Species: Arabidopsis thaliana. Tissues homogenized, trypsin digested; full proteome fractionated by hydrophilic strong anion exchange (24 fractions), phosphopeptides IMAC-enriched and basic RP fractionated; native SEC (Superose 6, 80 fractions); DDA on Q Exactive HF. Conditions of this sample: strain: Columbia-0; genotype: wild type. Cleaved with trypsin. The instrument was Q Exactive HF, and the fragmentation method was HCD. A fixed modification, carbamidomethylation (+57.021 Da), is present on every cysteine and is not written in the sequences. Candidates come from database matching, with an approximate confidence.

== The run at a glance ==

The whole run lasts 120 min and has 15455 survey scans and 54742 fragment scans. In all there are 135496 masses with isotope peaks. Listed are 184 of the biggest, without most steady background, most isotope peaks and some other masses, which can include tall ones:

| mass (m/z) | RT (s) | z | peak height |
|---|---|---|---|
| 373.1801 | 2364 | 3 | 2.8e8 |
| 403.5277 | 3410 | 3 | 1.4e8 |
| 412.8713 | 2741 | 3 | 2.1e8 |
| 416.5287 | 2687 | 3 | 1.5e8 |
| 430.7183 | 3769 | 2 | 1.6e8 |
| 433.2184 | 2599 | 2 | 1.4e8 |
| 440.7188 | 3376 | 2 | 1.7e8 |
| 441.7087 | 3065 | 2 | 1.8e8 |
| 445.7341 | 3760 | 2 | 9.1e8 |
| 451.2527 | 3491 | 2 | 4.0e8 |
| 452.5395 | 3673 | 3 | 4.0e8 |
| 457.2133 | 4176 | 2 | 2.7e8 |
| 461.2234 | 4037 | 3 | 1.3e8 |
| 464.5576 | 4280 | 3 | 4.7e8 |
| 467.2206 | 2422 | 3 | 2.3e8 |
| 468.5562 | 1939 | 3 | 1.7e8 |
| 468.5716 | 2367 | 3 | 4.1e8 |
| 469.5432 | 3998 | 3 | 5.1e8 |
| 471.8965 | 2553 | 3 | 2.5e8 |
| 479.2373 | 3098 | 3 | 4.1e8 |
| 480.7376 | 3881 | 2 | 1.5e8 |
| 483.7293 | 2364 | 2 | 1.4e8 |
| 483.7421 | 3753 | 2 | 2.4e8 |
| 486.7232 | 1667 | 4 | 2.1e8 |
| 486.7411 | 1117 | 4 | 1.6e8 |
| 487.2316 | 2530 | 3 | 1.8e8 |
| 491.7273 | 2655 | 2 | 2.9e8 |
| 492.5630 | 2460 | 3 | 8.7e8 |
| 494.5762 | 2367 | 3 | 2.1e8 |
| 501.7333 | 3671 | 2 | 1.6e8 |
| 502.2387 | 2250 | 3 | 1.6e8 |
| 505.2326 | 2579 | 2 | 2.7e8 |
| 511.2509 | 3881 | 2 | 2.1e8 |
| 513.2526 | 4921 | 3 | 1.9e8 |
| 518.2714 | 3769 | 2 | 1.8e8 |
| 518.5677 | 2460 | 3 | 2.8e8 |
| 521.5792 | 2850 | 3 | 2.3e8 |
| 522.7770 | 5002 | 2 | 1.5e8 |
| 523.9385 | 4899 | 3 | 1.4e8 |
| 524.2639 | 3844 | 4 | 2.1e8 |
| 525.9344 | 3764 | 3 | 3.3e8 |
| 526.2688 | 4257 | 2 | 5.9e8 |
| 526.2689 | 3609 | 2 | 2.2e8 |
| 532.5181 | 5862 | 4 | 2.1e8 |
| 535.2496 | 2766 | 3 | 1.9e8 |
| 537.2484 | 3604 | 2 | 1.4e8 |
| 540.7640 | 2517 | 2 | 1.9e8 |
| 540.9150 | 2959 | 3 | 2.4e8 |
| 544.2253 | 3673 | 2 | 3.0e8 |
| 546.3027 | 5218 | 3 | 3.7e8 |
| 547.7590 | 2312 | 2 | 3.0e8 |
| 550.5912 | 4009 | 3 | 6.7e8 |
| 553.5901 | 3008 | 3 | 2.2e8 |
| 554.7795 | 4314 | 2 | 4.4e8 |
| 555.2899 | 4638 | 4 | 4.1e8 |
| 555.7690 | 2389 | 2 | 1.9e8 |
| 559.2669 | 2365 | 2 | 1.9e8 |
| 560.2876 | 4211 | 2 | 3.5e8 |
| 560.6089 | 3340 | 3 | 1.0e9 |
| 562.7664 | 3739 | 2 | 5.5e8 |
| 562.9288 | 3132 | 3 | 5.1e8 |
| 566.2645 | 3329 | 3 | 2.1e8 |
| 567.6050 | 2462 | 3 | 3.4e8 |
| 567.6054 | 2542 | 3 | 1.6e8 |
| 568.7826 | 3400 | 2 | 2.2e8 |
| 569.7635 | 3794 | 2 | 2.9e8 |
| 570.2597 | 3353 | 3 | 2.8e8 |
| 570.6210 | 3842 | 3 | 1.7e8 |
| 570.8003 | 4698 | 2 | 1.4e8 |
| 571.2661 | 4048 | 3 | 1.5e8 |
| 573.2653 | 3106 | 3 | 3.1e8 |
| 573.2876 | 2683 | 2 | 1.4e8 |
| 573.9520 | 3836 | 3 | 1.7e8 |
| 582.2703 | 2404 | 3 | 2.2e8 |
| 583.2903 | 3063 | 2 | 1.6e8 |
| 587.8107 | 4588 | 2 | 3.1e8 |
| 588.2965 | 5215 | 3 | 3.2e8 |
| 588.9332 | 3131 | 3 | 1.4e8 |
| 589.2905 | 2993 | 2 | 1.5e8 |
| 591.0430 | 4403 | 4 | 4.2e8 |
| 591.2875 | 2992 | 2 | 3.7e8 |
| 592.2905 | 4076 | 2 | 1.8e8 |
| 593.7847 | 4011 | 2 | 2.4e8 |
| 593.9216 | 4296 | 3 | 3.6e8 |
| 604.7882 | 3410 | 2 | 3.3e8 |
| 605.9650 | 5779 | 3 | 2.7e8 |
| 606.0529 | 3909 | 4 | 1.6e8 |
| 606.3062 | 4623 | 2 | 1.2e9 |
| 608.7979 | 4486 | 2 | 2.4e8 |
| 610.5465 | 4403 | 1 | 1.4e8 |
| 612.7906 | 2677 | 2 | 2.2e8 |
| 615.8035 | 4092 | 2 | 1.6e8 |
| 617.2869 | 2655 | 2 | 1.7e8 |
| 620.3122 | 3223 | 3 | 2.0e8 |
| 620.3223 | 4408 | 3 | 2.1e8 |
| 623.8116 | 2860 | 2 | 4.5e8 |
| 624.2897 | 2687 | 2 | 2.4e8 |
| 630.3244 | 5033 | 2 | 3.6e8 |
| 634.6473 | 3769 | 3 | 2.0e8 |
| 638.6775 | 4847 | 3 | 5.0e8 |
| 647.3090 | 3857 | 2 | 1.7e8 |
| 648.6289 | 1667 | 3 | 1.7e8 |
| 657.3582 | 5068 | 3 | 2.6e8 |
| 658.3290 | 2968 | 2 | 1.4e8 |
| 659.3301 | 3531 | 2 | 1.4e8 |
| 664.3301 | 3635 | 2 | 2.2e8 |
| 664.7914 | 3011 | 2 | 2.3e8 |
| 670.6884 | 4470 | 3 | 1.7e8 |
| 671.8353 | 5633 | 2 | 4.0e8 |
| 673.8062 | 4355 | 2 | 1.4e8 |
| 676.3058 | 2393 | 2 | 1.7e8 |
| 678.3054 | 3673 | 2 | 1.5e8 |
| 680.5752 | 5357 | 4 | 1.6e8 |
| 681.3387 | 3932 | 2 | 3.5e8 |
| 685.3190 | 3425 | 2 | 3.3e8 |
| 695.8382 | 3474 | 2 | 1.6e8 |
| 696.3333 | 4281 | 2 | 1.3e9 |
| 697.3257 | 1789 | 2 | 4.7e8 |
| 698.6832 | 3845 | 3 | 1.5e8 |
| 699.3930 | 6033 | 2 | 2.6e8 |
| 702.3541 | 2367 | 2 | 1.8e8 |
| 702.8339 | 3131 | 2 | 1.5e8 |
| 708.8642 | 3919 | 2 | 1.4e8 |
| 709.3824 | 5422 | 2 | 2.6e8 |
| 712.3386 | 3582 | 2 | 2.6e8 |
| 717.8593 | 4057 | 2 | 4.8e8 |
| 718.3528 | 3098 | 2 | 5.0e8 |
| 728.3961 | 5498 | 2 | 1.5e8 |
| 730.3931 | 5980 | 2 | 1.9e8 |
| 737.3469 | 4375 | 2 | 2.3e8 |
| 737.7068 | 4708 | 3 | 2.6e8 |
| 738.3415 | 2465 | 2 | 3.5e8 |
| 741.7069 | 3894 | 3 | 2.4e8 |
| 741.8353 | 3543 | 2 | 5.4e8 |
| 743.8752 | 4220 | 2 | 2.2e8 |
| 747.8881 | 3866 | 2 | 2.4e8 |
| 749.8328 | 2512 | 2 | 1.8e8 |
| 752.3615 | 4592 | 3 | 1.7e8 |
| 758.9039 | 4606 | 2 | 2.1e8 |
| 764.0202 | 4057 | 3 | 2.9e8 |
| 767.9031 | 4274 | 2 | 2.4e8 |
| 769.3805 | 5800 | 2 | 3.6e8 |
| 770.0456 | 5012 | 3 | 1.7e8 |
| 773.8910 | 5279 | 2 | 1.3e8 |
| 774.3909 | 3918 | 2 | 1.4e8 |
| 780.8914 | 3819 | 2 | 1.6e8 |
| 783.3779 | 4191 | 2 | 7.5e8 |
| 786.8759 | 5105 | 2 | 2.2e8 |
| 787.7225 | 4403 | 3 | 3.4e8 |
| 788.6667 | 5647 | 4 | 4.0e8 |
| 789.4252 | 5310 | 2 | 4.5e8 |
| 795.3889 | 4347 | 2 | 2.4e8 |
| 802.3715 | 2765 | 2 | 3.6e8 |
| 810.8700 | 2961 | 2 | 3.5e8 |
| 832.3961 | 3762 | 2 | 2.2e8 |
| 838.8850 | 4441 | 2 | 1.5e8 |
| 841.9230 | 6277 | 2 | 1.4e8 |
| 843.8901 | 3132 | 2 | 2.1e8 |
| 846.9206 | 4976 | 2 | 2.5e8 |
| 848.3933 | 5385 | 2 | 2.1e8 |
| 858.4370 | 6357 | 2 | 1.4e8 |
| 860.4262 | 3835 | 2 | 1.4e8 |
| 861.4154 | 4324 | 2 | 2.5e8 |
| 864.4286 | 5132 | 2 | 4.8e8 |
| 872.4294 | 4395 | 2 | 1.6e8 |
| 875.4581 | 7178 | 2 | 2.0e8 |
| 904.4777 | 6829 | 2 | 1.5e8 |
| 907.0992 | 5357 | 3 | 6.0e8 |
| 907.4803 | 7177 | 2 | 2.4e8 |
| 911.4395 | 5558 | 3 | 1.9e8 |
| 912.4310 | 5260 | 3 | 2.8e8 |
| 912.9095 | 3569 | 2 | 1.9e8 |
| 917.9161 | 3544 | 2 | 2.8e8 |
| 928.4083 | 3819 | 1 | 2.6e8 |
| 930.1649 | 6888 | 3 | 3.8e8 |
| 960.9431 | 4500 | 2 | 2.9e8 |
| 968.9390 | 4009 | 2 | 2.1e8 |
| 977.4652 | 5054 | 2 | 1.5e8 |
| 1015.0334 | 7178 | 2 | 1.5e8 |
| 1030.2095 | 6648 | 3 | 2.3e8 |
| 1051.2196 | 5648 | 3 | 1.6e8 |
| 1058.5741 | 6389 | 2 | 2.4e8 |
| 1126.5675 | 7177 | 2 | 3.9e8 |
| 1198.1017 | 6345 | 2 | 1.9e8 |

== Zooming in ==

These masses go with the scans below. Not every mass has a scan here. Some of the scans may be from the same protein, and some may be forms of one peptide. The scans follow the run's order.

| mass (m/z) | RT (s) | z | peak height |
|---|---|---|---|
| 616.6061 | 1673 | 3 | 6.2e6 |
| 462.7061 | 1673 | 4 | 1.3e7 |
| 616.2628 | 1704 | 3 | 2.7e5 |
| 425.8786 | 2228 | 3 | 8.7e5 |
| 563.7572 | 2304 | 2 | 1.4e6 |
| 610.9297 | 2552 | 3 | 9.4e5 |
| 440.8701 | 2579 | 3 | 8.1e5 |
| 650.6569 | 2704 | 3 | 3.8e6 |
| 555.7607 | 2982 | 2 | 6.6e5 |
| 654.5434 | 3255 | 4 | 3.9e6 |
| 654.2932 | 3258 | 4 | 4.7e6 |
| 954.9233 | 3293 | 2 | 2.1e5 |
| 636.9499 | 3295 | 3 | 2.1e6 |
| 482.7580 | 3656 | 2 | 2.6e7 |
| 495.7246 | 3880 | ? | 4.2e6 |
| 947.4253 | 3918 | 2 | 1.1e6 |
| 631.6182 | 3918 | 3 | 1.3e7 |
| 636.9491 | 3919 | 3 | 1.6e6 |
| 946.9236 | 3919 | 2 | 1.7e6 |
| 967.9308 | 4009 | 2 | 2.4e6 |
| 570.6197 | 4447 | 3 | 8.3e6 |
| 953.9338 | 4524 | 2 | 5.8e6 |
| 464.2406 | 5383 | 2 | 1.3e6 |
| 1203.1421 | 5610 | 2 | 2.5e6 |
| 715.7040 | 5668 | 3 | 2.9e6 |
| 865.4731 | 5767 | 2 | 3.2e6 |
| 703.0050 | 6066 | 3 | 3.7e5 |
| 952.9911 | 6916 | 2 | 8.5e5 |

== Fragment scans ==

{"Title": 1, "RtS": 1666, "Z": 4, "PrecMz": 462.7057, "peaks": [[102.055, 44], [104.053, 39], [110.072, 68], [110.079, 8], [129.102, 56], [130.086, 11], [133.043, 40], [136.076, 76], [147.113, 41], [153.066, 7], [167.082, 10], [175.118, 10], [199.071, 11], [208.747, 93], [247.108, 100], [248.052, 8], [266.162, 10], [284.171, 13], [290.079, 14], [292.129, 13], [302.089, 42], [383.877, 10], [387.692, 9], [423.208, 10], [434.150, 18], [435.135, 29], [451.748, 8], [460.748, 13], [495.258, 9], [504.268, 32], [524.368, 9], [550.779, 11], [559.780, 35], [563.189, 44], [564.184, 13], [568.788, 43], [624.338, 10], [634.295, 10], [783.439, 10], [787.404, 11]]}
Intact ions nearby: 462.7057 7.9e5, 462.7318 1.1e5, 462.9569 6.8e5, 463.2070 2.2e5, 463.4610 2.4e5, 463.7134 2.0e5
Sequence: QYCEMESHEEKLHK
Estimated confidence: 99%
Marked peaks: 147.113 y1, 284.171 y2, 783.439 y6, 460.748 y7²⁺, 504.268 y8²⁺, 568.788 y9²⁺, 423.208 y10³⁺, 292.129 b2, 129.102 y1-H2O, 130.086 y1-NH3, 266.162 y2-H2O, 451.748 y7-H2O²⁺, 495.258 y8-H2O²⁺, 559.780 y9-H2O²⁺, 434.150 b3-H2O, 435.135 b3-NH3, 563.189 b4-H2O, 290.079 internal CE, 102.055 immonium E, 104.053 immonium M, 110.072 immonium H, 133.043 immonium C(cam), 136.076 immonium Y

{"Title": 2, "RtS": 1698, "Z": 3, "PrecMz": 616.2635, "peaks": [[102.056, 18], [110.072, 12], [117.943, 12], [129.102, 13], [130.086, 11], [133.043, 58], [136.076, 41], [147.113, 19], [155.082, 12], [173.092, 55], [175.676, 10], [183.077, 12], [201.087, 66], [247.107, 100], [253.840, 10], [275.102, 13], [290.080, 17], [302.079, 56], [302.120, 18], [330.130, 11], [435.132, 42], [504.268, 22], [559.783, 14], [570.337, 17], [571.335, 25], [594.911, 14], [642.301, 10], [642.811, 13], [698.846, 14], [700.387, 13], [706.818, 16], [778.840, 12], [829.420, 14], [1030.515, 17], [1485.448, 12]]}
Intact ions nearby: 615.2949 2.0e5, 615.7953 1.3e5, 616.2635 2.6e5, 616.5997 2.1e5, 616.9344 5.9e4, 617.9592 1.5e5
Sequence: [Gln->pyro-Glu]-QYCEM[Oxidation]ESHEEKLHK
Estimated confidence: 90%
Marked peaks: 147.113 y1, 504.268 y8²⁺, 642.301 y10²⁺, 706.818 y11²⁺, 275.102 b2, 435.132 b3, 129.102 y1-H2O, 130.086 y1-NH3, 559.783 y9-H2O²⁺, 247.107 a2, 102.056 immonium E, 110.072 immonium H, 133.043 immonium C(cam), 136.076 immonium Y

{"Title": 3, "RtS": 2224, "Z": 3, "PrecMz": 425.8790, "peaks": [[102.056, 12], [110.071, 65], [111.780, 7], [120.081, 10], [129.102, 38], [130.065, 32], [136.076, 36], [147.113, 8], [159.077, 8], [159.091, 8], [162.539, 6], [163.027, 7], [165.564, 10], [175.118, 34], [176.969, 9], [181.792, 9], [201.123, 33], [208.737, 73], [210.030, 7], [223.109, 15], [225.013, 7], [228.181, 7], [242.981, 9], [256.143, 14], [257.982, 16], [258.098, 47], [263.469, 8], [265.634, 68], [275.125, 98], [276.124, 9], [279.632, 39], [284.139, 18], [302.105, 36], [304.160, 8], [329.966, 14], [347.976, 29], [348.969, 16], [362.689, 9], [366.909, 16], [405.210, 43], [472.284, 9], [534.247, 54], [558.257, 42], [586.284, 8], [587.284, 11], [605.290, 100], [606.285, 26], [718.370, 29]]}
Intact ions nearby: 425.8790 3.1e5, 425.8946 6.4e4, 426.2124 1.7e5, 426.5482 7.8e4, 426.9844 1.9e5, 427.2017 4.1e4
Sequence: HHPWLAETER
Estimated confidence: 99%
Marked peaks: 175.118 y1, 304.160 y2, 405.210 y3, 534.247 y4, 605.290 y5, 718.370 y6, 275.125 b2, 558.257 b4, 279.632 b4²⁺, 587.284 y5-H2O, 362.689 b6-H2O²⁺, 256.143 internal PW-CO, 284.139 internal PW, 102.056 immonium E, 110.071 immonium H, 159.091 immonium W

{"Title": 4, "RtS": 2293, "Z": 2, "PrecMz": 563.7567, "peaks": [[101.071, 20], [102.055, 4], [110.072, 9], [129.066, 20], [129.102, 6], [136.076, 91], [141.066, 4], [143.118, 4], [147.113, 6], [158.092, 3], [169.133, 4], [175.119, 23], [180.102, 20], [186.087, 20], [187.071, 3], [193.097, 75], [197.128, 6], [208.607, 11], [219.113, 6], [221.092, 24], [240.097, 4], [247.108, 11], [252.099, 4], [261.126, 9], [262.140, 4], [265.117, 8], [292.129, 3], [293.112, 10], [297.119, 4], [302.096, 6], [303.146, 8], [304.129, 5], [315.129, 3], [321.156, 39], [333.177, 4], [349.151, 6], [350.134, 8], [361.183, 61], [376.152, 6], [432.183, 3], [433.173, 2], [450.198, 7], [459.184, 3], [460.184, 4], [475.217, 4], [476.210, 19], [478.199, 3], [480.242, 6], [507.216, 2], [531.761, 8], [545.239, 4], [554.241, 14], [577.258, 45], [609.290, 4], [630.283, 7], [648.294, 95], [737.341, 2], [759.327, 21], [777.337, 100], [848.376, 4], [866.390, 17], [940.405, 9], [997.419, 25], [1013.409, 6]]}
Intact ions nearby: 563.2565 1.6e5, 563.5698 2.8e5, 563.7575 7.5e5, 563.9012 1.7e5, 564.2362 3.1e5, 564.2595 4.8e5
Sequence: LM[Oxidation]EQEFADK
Estimated confidence: 90%
Marked peaks: 147.113 y1, 262.140 y2, 333.177 y3, 480.242 y4, 609.290 y5, 737.341 y6, 866.390 y7, 507.216 y8²⁺, 261.126 b2, 129.102 y1-H2O, 848.376 y7-H2O, 475.217 y8-CH4SO²⁺, 197.128 b2-CH4SO, 531.761 prec-CH4SO²⁺, 101.071 immonium Q, 102.055 immonium E

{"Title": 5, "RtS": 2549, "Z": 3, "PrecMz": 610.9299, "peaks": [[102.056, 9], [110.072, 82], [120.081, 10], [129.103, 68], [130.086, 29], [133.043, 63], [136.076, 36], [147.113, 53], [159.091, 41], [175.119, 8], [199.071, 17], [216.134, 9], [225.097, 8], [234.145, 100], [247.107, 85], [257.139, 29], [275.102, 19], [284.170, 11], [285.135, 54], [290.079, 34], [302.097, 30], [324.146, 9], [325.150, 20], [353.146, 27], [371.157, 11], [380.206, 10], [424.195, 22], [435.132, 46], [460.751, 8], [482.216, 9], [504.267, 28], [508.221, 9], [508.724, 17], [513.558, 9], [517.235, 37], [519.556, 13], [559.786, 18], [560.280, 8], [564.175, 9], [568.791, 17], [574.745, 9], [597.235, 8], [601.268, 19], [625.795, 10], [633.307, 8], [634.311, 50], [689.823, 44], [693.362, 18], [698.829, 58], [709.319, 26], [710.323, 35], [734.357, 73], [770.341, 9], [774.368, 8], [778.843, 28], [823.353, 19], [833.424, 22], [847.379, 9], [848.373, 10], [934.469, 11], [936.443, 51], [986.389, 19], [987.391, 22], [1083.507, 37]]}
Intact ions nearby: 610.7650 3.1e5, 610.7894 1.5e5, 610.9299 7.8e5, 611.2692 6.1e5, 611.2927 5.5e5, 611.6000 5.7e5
Against scan 2, this peptide measures about 16.00 Da lighter. Recurring here: scan 2's b2, b3, y1 and y8²⁺. Moved by the same mass, divided by the ion's charge: scan 2's y10²⁺ to 634.311, y11²⁺ to 698.829.
Sequence: [Gln->pyro-Glu]-QYCEMESHEEKLHK
Estimated confidence: 99%
Marked peaks: 147.113 y1, 284.170 y2, 460.751 y7²⁺, 504.267 y8²⁺, 568.791 y9²⁺, 634.311 y10²⁺, 698.829 y11²⁺, 778.843 y12²⁺, 275.102 b2, 435.132 b3, 564.175 b4, 129.103 y1-H2O, 130.086 y1-NH3, 559.786 y9-H2O²⁺, 560.280 y9-NH3²⁺, 625.795 y10-NH3²⁺, 689.823 y11-H2O²⁺, 247.107 a2, 102.056 immonium E, 110.072 immonium H, 133.043 immonium C(cam), 136.076 immonium Y
Apparently also in the isolation window: EGTTVTEEDIK, 2+, precursor 611.29. Ions: 633.307 y5, 734.357 y6, 833.424 y7, 934.469 y8

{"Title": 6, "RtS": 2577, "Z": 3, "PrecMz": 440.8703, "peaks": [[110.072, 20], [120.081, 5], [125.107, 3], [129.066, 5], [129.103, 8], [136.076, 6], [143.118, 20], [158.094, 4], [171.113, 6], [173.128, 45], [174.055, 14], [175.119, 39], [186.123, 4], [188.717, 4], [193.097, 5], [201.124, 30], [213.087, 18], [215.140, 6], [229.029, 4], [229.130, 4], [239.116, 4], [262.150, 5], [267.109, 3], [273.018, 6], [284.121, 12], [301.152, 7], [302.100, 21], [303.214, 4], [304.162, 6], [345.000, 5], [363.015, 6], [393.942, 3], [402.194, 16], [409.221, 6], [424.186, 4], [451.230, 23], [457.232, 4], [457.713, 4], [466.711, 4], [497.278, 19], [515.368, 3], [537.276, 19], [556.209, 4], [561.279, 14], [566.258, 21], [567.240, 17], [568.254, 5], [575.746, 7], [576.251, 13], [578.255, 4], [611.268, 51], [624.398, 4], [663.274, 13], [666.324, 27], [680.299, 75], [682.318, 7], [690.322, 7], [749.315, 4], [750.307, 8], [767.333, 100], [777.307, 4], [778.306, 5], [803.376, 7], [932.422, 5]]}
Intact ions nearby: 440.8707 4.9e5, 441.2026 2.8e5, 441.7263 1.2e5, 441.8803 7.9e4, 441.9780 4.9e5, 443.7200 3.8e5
Sequence: unassigned

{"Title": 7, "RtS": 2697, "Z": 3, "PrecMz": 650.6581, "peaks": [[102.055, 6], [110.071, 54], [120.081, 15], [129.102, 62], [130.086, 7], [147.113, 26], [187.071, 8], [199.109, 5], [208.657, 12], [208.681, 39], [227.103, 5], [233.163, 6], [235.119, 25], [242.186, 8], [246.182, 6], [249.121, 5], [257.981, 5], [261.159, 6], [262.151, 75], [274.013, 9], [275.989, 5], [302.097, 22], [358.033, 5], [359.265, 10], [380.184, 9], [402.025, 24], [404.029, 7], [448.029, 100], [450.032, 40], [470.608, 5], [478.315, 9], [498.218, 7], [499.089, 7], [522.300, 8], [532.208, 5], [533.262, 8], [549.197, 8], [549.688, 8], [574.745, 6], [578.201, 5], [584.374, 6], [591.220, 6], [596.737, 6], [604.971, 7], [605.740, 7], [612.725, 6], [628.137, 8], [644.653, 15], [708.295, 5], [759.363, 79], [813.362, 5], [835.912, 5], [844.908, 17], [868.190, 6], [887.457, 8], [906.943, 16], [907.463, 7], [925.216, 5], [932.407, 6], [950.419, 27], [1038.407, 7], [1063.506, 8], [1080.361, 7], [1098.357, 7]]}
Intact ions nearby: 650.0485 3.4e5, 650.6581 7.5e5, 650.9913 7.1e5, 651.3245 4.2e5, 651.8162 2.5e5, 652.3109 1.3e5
Sequence: HPEESQLEIKPEGVDSR
Estimated confidence: 99%
Marked peaks: 262.151 y2, 533.262 y5, 759.363 y7, 380.184 y7²⁺, 887.457 y8, 906.943 y16²⁺, 604.971 y16³⁺, 235.119 b2, 708.295 b6, 950.419 b8, 1063.506 b9, 844.908 b15²⁺, 932.407 b8-H2O, 835.912 b15-H2O²⁺, 644.653 prec-H2O³⁺, 498.218 internal PEGVD, 102.055 immonium E, 110.071 immonium H

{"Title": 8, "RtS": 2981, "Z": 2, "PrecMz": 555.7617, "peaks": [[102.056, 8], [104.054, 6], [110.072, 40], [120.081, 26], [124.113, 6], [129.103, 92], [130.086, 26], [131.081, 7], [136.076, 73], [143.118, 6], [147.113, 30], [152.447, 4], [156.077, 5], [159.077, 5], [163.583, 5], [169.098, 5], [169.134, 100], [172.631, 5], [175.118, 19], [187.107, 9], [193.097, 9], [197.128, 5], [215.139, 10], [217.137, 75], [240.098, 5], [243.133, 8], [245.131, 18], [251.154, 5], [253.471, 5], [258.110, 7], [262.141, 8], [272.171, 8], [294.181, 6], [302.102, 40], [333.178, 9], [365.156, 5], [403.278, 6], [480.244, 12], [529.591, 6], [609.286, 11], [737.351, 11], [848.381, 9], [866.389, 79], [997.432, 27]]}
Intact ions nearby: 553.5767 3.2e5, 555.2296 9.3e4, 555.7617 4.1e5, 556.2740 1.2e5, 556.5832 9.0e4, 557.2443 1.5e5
Compared with scan 4, the neutral mass is about 15.99 Da lighter. The peaks in common include that scan's y1, y2, y3, y4, y5, y6 and y7. Shifted by that mass: scan 4's b2 to 245.131.
Sequence: LMEQEFADK
Estimated confidence: 99%
Marked peaks: 147.113 y1, 262.141 y2, 333.178 y3, 480.244 y4, 609.286 y5, 737.351 y6, 866.389 y7, 997.432 y8, 245.131 b2, 129.103 y1-H2O, 130.086 y1-NH3, 848.381 y7-H2O, 217.137 a2, 240.098 internal EQ-H2O, 258.110 internal EQ, 102.056 immonium E, 104.054 immonium M, 120.081 immonium F

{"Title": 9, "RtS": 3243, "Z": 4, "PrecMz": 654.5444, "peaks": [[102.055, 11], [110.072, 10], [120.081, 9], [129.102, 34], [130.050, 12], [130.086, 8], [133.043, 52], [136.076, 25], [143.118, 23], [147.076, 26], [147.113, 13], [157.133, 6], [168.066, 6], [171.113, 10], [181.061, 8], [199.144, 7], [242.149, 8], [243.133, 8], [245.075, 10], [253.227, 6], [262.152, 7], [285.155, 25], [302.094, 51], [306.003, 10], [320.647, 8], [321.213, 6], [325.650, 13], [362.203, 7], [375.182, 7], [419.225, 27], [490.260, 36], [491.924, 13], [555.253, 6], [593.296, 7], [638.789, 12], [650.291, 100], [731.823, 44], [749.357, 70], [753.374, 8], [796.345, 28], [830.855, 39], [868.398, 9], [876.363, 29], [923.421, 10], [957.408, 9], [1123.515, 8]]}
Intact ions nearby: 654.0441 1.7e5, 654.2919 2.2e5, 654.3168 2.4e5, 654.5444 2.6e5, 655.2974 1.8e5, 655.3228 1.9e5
Sequence: IQHCLSHVEGDADECLVCAGTNK as its M+2 isotope
Estimated confidence: 99%
Marked peaks: 147.113 y1, 362.203 y3, 419.225 y4, 490.260 y5, 650.291 y6, 325.650 y6²⁺, 749.357 y7, 375.182 y7²⁺, 242.149 b2, 638.789 b11²⁺, 731.823 b13²⁺, 796.345 b14²⁺, 876.363 b15²⁺, 129.102 y1-H2O, 130.086 y1-NH3, 245.075 internal DE, 102.055 immonium E, 110.072 immonium H, 133.043 immonium C(cam)

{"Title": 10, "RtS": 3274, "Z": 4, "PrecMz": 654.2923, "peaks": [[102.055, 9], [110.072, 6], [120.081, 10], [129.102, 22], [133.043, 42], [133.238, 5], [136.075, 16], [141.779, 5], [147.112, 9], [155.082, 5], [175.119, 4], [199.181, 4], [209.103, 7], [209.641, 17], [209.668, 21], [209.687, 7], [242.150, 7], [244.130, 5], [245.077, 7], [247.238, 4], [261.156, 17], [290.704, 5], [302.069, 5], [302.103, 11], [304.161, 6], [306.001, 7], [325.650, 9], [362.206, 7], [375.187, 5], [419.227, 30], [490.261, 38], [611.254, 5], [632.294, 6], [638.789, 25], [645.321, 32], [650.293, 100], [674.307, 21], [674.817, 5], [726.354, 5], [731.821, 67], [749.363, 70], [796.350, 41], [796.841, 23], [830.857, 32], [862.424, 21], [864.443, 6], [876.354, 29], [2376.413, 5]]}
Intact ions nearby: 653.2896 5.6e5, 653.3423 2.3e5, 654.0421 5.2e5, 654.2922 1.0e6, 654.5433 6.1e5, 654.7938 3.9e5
Sequence: IQHCLSHVEGDADECLVCAGTNK as its M+1 isotope
Estimated confidence: 99%
Marked peaks: 147.112 y1, 261.156 y2, 362.206 y3, 419.227 y4, 490.261 y5, 650.293 y6, 325.650 y6²⁺, 749.363 y7, 375.187 y7²⁺, 242.150 b2, 638.789 b11²⁺, 674.307 b12²⁺, 731.821 b13²⁺, 796.350 b14²⁺, 876.354 b15²⁺, 129.102 y1-H2O, 244.130 y2-NH3, 245.077 internal DE, 102.055 immonium E, 110.072 immonium H, 133.043 immonium C(cam)

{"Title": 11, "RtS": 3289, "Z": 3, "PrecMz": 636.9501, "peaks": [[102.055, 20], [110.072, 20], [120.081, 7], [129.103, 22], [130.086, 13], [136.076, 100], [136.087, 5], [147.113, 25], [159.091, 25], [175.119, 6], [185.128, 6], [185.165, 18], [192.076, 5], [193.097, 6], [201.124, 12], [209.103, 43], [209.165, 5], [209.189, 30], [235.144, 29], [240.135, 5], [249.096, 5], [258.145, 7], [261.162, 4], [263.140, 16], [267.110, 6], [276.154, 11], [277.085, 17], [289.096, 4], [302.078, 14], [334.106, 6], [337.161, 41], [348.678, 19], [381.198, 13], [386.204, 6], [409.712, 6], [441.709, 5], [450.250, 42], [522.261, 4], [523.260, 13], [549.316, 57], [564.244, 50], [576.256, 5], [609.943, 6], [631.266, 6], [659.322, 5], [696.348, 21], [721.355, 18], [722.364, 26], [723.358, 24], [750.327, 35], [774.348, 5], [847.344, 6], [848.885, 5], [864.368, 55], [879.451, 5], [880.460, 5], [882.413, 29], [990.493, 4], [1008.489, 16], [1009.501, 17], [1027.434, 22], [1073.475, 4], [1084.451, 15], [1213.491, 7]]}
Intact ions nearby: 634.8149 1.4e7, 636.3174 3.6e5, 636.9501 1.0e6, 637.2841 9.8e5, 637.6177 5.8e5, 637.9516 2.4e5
Sequence: AHQLVM[Oxidation]EGYNWCQEK
Estimated confidence: 99%
Marked peaks: 147.113 y1, 276.154 y2, 564.244 y4, 750.327 y5, 864.368 y6, 1027.434 y7, 1084.451 y8, 1213.491 y9, 209.103 b2, 337.161 b3, 450.250 b4, 549.316 b5, 696.348 b6, 348.678 b6²⁺, 882.413 b8, 441.709 b8²⁺, 129.103 y1-H2O, 130.086 y1-NH3, 258.145 y2-H2O, 386.204 y3-H2O, 847.344 y6-NH3, 277.085 internal M[Oxidation]E, 289.096 internal CQ, 334.106 internal M[Oxidation]EG, 102.055 immonium E, 110.072 immonium H, 136.076 immonium Y, 159.091 immonium W

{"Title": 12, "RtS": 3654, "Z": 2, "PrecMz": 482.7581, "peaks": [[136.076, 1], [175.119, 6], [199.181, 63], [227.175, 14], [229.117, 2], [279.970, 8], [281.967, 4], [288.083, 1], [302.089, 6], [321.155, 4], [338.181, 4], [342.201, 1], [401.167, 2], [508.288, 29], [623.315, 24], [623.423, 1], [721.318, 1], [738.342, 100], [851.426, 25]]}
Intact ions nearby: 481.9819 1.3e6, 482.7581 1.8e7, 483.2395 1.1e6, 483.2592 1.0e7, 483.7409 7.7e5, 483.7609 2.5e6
Sequence: LLDDGLYR
Estimated confidence: 99%
Marked peaks: 175.119 y1, 338.181 y2, 508.288 y4, 623.315 y5, 738.342 y6, 851.426 y7, 227.175 b2, 342.201 b3, 321.155 y2-NH3, 721.318 y6-NH3, 199.181 a2, 229.117 internal LD, 288.083 internal DDG, 401.167 internal LDDG, 136.076 immonium Y

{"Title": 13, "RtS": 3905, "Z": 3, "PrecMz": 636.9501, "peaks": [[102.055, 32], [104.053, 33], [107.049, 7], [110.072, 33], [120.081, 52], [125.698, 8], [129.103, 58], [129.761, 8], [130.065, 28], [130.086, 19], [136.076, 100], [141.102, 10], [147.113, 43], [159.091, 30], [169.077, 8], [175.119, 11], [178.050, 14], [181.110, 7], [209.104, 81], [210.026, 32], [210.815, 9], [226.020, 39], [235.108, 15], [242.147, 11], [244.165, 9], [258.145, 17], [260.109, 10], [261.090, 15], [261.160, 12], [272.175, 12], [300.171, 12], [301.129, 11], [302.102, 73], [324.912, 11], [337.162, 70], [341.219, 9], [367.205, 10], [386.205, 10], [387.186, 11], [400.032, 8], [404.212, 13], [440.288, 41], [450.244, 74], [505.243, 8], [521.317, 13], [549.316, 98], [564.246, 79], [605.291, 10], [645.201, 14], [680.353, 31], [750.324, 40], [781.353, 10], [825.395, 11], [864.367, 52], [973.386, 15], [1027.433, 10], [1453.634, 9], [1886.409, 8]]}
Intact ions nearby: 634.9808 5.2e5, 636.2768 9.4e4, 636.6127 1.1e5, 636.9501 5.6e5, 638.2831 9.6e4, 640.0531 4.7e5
The same precursor as scan 11, but 10 min later. The peaks in common include scan 11's b3, b4, b5, y1, y4, y5, y6 and y7.
Sequence: AHQLVM[Oxidation]EGYNWCQEK
Estimated confidence: 99%
Marked peaks: 147.113 y1, 404.212 y3, 564.246 y4, 750.324 y5, 864.367 y6, 1027.433 y7, 209.104 b2, 337.162 b3, 450.244 b4, 549.316 b5, 825.395 b7, 129.103 y1-H2O, 130.086 y1-NH3, 258.145 y2-H2O, 386.205 y3-H2O, 387.186 y3-NH3, 181.110 a2, 521.317 a5, 301.129 internal NW, 341.219 internal QLV, 102.055 immonium E, 104.053 immonium M, 110.072 immonium H, 136.076 immonium Y, 159.091 immonium W

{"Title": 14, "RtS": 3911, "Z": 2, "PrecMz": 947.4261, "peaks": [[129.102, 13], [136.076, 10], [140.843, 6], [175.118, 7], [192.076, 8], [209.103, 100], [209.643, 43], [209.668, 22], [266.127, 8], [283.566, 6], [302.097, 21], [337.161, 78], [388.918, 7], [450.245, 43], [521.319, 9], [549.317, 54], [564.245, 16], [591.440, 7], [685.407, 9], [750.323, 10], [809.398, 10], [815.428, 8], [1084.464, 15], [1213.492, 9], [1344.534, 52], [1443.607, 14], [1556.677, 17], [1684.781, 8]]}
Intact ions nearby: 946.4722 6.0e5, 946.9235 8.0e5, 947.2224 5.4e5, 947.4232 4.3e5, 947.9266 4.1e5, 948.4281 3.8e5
Sequence: AHQLVMEGYNWCQEK as its M+1 isotope
Estimated confidence: 99%
Marked peaks: 564.245 y4, 750.323 y5, 1213.492 y9, 1344.534 y10, 1443.607 y11, 1556.677 y12, 209.103 b2, 337.161 b3, 450.245 b4, 549.317 b5, 809.398 b7, 129.102 y1-H2O, 521.319 a5, 266.127 internal HQ, 136.076 immonium Y

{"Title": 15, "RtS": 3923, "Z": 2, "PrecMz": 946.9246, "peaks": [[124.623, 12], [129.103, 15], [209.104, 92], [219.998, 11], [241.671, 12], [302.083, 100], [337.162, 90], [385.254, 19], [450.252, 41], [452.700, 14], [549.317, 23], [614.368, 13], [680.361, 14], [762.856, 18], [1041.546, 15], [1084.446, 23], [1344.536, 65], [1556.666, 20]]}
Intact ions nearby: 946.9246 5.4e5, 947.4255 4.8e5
Relative to scan 11, the neutral mass is about 15.99 Da lighter. The peaks in common include that scan's b2, b3, b4, b5 and y8. Shifted by that mass: scan 11's b6 to 680.361.
Sequence: AHQLVMEGYNWCQEK
Estimated confidence: 90%
Marked peaks: 1084.446 y8, 1344.536 y10, 1556.666 y12, 209.104 b2, 337.162 b3, 450.252 b4, 549.317 b5, 680.361 b6, 129.103 y1-H2O

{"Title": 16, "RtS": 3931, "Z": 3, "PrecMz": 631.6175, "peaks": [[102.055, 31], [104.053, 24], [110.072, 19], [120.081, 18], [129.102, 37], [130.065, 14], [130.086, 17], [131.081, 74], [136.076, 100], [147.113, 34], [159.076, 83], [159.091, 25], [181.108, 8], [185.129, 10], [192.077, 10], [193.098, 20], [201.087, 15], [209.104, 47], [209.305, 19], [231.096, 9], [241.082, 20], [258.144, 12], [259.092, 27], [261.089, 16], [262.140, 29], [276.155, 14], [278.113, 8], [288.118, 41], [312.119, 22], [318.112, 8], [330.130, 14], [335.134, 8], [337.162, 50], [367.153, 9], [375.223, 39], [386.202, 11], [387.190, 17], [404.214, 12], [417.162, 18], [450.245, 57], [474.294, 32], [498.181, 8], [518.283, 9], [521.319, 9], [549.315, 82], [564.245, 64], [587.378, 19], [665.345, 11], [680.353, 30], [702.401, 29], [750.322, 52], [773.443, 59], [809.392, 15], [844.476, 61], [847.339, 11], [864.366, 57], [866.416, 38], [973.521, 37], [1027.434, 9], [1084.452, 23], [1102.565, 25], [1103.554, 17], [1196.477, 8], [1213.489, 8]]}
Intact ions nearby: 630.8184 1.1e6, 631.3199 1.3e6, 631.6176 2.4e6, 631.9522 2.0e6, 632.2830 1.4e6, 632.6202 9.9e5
Same neutral mass as scan 15, at another charge and at about the same time. Recurring here: scan 15's b2, b3, b4, b5, b6 and y8.
Sequence: AHQLVMEGYNWCQEK
Estimated confidence: 99%
Marked peaks: 147.113 y1, 276.155 y2, 404.214 y3, 564.245 y4, 750.322 y5, 864.366 y6, 1027.434 y7, 1084.452 y8, 1213.489 y9, 209.104 b2, 337.162 b3, 450.245 b4, 549.315 b5, 680.353 b6, 809.392 b7, 866.416 b8, 129.102 y1-H2O, 130.086 y1-NH3, 258.144 y2-H2O, 386.202 y3-H2O, 387.190 y3-NH3, 367.153 y5-NH3²⁺, 847.339 y6-NH3, 1196.477 y9-NH3, 181.108 a2, 521.319 a5, 261.089 internal ME, 278.113 internal YN, 318.112 internal MEG, 335.134 internal GYN, 102.055 immonium E, 104.053 immonium M, 110.072 immonium H, 136.076 immonium Y, 159.091 immonium W

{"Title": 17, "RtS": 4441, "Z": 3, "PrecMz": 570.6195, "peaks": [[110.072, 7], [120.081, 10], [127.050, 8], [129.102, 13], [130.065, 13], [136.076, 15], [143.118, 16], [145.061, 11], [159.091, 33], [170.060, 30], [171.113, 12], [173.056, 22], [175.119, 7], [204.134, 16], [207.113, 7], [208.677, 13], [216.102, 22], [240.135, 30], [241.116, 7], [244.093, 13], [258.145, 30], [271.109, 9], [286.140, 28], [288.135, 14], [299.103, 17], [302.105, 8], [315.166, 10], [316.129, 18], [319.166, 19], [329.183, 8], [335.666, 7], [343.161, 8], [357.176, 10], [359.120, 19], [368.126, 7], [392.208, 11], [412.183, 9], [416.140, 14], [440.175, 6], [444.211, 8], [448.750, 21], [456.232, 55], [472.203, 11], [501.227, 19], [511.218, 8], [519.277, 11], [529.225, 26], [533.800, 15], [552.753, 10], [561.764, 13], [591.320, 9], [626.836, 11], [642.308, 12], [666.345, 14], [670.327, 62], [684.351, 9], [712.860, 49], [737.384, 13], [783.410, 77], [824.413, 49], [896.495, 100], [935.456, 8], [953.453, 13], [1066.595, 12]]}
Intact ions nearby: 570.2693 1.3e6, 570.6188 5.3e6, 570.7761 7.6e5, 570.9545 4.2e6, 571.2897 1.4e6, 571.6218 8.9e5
Sequence: N[Deamidated]GIGDADGIIIVDHGSR
Estimated confidence: 98%
Marked peaks: 175.119 y1, 456.232 y4, 670.327 y6, 335.666 y6²⁺, 783.410 y7, 392.208 y7²⁺, 896.495 y8, 448.750 y8²⁺, 1066.595 y10, 533.800 y10²⁺, 591.320 y11²⁺, 626.836 y12²⁺, 684.351 y13²⁺, 712.860 y14²⁺, 173.056 b2, 286.140 b3, 343.161 b4, 529.225 b6, 440.175 b5-H2O, 511.218 b6-H2O, 145.061 a2, 258.145 a3, 315.166 a4, 501.227 a6, 143.118 internal GI-CO, 171.113 internal GI, 244.093 internal GDA, 357.176 internal IGDA, 359.120 internal GDAD, 110.072 immonium H

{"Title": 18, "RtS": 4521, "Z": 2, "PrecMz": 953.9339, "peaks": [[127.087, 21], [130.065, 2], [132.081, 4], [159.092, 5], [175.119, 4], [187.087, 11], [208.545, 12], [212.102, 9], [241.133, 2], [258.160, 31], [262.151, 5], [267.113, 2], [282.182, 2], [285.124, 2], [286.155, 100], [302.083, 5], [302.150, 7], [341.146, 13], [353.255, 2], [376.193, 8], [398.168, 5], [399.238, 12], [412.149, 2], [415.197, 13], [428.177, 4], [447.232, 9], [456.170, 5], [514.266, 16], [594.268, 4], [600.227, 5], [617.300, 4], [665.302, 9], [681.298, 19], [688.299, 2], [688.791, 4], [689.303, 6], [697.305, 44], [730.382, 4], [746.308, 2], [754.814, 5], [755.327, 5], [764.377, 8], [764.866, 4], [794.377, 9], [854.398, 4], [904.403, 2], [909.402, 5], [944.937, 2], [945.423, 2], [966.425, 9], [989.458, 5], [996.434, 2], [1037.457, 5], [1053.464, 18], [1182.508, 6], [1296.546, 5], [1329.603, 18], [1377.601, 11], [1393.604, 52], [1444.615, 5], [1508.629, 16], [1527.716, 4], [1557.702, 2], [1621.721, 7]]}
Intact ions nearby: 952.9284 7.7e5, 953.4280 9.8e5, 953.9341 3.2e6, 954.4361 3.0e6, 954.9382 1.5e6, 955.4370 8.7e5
Sequence: VWLDPNESGDISM[Oxidation]ANSR
Estimated confidence: 65%
Also possible: VWLDPNEGSDISM[Oxidation]ANSR [25%]
Marked peaks for the first candidate: 175.119 y1, 262.151 y2, 376.193 y3, 447.232 y4, 594.268 y5, 681.298 y6, 794.377 y7, 909.402 y8, 966.425 y9, 1053.464 y10, 1182.508 y11, 1296.546 y12, 1393.604 y13, 697.305 y13²⁺, 1508.629 y14, 754.814 y14²⁺, 1621.721 y15, 904.403 y16²⁺, 286.155 b2, 399.238 b3, 514.266 b4, 854.398 b7, 617.300 y6-CH4SO, 730.382 y7-CH4SO, 989.458 y10-CH4SO, 1329.603 y13-CH4SO, 665.302 y13-CH4SO²⁺, 688.299 y13-H2O²⁺, 688.791 y13-NH3²⁺, 746.308 y14-NH3²⁺, 258.160 a2, 944.937 prec-H2O²⁺, 945.423 prec-NH3²⁺, 212.102 internal PN, 341.146 internal PNE, 415.197 internal WLD, 428.177 internal PNES, 456.170 internal DPNE, 600.227 internal PNESGD, 159.092 immonium W

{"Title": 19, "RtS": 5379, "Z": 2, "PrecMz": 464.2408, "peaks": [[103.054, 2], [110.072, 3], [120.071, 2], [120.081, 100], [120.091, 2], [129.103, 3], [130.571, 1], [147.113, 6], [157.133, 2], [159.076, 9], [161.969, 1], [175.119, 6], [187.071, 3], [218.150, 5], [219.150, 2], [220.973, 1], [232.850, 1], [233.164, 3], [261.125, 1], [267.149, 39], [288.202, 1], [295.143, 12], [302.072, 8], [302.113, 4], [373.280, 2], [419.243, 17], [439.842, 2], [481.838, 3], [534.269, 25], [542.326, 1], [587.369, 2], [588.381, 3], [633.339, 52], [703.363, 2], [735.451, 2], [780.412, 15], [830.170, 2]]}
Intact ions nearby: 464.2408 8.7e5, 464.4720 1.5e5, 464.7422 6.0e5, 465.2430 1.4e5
Sequence: FFVDMLR
Estimated confidence: 99%
Marked peaks: 175.119 y1, 288.202 y2, 419.243 y3, 534.269 y4, 633.339 y5, 780.412 y6, 295.143 b2, 267.149 a2, 120.081 immonium F

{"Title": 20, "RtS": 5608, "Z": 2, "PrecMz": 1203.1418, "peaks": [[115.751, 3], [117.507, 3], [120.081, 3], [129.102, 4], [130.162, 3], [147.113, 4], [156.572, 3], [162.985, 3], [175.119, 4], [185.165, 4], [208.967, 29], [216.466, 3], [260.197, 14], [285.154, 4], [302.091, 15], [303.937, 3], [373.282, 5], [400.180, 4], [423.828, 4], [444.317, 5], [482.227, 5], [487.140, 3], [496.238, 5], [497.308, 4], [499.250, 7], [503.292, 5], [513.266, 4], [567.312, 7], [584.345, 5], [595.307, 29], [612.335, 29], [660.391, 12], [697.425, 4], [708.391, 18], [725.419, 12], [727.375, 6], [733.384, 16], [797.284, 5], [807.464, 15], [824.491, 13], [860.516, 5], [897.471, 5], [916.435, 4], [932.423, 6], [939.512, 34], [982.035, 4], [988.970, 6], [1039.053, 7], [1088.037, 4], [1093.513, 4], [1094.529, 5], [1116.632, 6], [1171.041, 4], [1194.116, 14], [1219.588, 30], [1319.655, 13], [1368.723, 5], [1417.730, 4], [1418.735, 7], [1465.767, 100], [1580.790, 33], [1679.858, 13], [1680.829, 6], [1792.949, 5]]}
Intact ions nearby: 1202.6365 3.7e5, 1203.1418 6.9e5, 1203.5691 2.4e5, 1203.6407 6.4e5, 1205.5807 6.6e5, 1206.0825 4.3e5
Sequence: VLDNGLLVDPHDQQSISEALLK as its M+1 isotope
Estimated confidence: 99%
Marked peaks: 147.113 y1, 260.197 y2, 373.282 y3, 444.317 y4, 660.391 y6, 860.516 y8, 1116.632 y10, 1368.723 y12, 1465.767 y13, 733.384 y13²⁺, 1580.790 y14, 1679.858 y15, 1792.949 y16, 982.035 y18²⁺, 1039.053 y19²⁺, 499.250 b5, 612.335 b6, 725.419 b7, 824.491 b8, 939.512 b9, 129.102 y1-H2O, 1088.037 y20-NH3²⁺, 482.227 b5-NH3, 595.307 b6-NH3, 708.391 b7-NH3, 807.464 b8-NH3, 185.165 a2, 584.345 a6, 697.425 a7, 1194.116 prec-NH3²⁺, 285.154 internal NGL, 400.180 internal LDNG

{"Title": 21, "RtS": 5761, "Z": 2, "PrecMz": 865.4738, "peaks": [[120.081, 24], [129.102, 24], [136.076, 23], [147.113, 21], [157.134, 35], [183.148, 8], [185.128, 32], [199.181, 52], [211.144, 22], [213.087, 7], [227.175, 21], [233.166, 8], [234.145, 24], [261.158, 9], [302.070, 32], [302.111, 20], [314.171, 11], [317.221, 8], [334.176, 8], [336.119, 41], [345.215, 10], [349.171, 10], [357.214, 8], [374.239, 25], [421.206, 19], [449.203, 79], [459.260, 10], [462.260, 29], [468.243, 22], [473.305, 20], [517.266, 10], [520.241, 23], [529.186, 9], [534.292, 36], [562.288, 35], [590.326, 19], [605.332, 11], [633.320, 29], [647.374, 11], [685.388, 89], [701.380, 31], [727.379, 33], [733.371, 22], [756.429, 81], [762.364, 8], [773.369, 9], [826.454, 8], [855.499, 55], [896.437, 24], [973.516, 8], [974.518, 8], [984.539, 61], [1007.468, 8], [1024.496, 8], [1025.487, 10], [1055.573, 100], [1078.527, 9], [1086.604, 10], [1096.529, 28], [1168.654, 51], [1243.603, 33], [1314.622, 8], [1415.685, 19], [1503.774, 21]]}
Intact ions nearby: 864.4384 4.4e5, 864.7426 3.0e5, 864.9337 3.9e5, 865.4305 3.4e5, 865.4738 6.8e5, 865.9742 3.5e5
Sequence: LIDGYLAEVAPDVNLK
Estimated confidence: 99%
Marked peaks: 147.113 y1, 374.239 y3, 473.305 y4, 685.388 y6, 756.429 y7, 855.499 y8, 984.539 y9, 1055.573 y10, 1168.654 y11, 1503.774 y14, 227.175 b2, 562.288 b5, 974.518 b9, 129.102 y1-H2O, 357.214 y3-NH3, 199.181 a2, 534.292 a5, 213.087 internal PD, 334.176 internal GYL, 336.119 internal DGY, 449.203 internal IDGY, 136.076 immonium Y
Apparently also in the isolation window: ALETAFAQYGDVIDSK, 2+, precursor 864.43. Ions: 185.128 b2, 234.145 y2, 314.171 b3, 349.171 y3, 633.320 b6, 733.371 y7, 896.437 y8, 1024.496 y9

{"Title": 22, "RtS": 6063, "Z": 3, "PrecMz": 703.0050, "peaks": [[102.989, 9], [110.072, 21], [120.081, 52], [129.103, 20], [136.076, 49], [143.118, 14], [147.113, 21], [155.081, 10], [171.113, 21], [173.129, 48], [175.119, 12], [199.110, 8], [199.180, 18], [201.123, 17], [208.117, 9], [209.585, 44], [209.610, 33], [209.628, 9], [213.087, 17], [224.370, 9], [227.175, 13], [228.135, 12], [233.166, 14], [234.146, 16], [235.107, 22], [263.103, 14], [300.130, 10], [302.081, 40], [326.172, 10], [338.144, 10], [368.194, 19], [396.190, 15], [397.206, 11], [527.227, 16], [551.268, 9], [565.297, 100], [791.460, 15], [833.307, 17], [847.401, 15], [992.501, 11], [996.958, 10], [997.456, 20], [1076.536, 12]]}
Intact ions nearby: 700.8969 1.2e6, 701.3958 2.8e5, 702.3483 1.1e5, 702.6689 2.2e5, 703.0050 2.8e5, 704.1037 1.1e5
Sequence: unidentified

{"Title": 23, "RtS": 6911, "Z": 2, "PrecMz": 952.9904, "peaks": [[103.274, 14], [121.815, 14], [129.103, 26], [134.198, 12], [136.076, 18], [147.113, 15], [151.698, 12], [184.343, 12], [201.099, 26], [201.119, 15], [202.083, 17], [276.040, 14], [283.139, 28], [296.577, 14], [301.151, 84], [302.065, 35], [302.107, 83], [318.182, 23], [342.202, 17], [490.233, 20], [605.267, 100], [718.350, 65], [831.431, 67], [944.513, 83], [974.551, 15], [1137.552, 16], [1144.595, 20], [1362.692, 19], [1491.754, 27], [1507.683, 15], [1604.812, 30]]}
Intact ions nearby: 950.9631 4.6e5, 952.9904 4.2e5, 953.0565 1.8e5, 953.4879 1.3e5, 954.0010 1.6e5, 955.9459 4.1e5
Sequence: NSVLEW[Dioxidation]SILLIDNSNR
Estimated confidence: 85%
Marked peaks: 490.233 y4, 605.267 y5, 718.350 y6, 831.431 y7, 944.513 y8, 1362.692 y11, 1491.754 y12, 1604.812 y13, 202.083 b2, 301.151 b3, 283.139 b3-H2O, 342.202 internal VLE

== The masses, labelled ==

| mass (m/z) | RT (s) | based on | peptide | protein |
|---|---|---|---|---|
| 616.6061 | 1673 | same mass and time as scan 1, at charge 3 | QYCEMESHEEKLHK | At5g05010 |
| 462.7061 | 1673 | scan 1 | QYCEMESHEEKLHK | At5g05010 |
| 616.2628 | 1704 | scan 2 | [Gln->pyro-Glu]-QYCEM[Oxidation]ESHEEKLHK | At5g05010 |
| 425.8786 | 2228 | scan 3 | HHPWLAETER | At1g30440 |
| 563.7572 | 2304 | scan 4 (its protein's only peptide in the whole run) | LM[Oxidation]EQEFADK | GGP3 (rests on one peptide) |
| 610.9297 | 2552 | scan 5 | [Gln->pyro-Glu]-QYCEMESHEEKLHK | At5g05010 |
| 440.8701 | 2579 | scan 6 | not assigned | - |
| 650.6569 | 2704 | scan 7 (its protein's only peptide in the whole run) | HPEESQLEIKPEGVDSR | ACBP2 (rests on one peptide) |
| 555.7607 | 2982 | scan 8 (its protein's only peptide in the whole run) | LMEQEFADK | GGP3 (rests on one peptide) |
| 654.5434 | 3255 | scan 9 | IQHCLSHVEGDADECLVCAGTNK as its M+2 isotope | SIRB |
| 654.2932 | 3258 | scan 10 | IQHCLSHVEGDADECLVCAGTNK as its M+1 isotope | SIRB |
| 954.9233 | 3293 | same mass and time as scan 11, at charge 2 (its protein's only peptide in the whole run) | AHQLVM[Oxidation]EGYNWCQEK | PP2A1 (rests on one peptide) |
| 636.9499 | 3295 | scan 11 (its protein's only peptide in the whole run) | AHQLVM[Oxidation]EGYNWCQEK | PP2A1 (rests on one peptide) |
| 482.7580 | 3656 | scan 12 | LLDDGLYR | At1g30440 |
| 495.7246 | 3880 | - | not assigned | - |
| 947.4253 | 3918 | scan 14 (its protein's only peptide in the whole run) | AHQLVMEGYNWCQEK as its M+1 isotope | PP2A1 (rests on one peptide) |
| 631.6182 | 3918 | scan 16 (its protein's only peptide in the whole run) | AHQLVMEGYNWCQEK | PP2A1 (rests on one peptide) |
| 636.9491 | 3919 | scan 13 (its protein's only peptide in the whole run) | AHQLVM[Oxidation]EGYNWCQEK | PP2A1 (rests on one peptide) |
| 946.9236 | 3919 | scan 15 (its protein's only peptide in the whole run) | AHQLVMEGYNWCQEK | PP2A1 (rests on one peptide) |
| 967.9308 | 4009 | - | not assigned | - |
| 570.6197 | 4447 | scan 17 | N[Deamidated]GIGDADGIIIVDHGSR | SIRB |
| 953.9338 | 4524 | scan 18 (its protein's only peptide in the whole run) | VWLDPNESGDISM[Oxidation]ANSR (uncertain) | RPL19B, if the peptide is right (rests on one peptide) |
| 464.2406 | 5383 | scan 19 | FFVDMLR | At1g30440 |
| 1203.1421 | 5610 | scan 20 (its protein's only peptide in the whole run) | VLDNGLLVDPHDQQSISEALLK as its M+1 isotope | SPS1 (rests on one peptide) |
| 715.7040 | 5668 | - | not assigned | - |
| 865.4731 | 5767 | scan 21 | LIDGYLAEVAPDVNLK | At1g30440 |
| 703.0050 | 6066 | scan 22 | not assigned | - |
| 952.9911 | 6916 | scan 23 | NSVLEW[Dioxidation]SILLIDNSNR | At5g05010 |

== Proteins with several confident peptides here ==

- Scans 1, 2, 5 and 23: 2 peptides of Coatomer subunit delta (At5g05010, Q93Y22). These scans cover residues 132-145 and 448-463 of its 527 residues.
- Scans 3, 12, 19 and 21: 4 peptides of BTB/POZ domain-containing protein At1g30440 (At1g30440, Q9S9Q9). These scans cover residues 310-316, 411-426, 443-450 and 458-467 of its 665 residues.
- Scans 9, 10 and 17: 2 peptides of Sirohydrochlorin ferrochelatase, chloroplastic (SIRB, Q84JH7). These scans cover residues 76-92 and 196-218 of its 225 residues.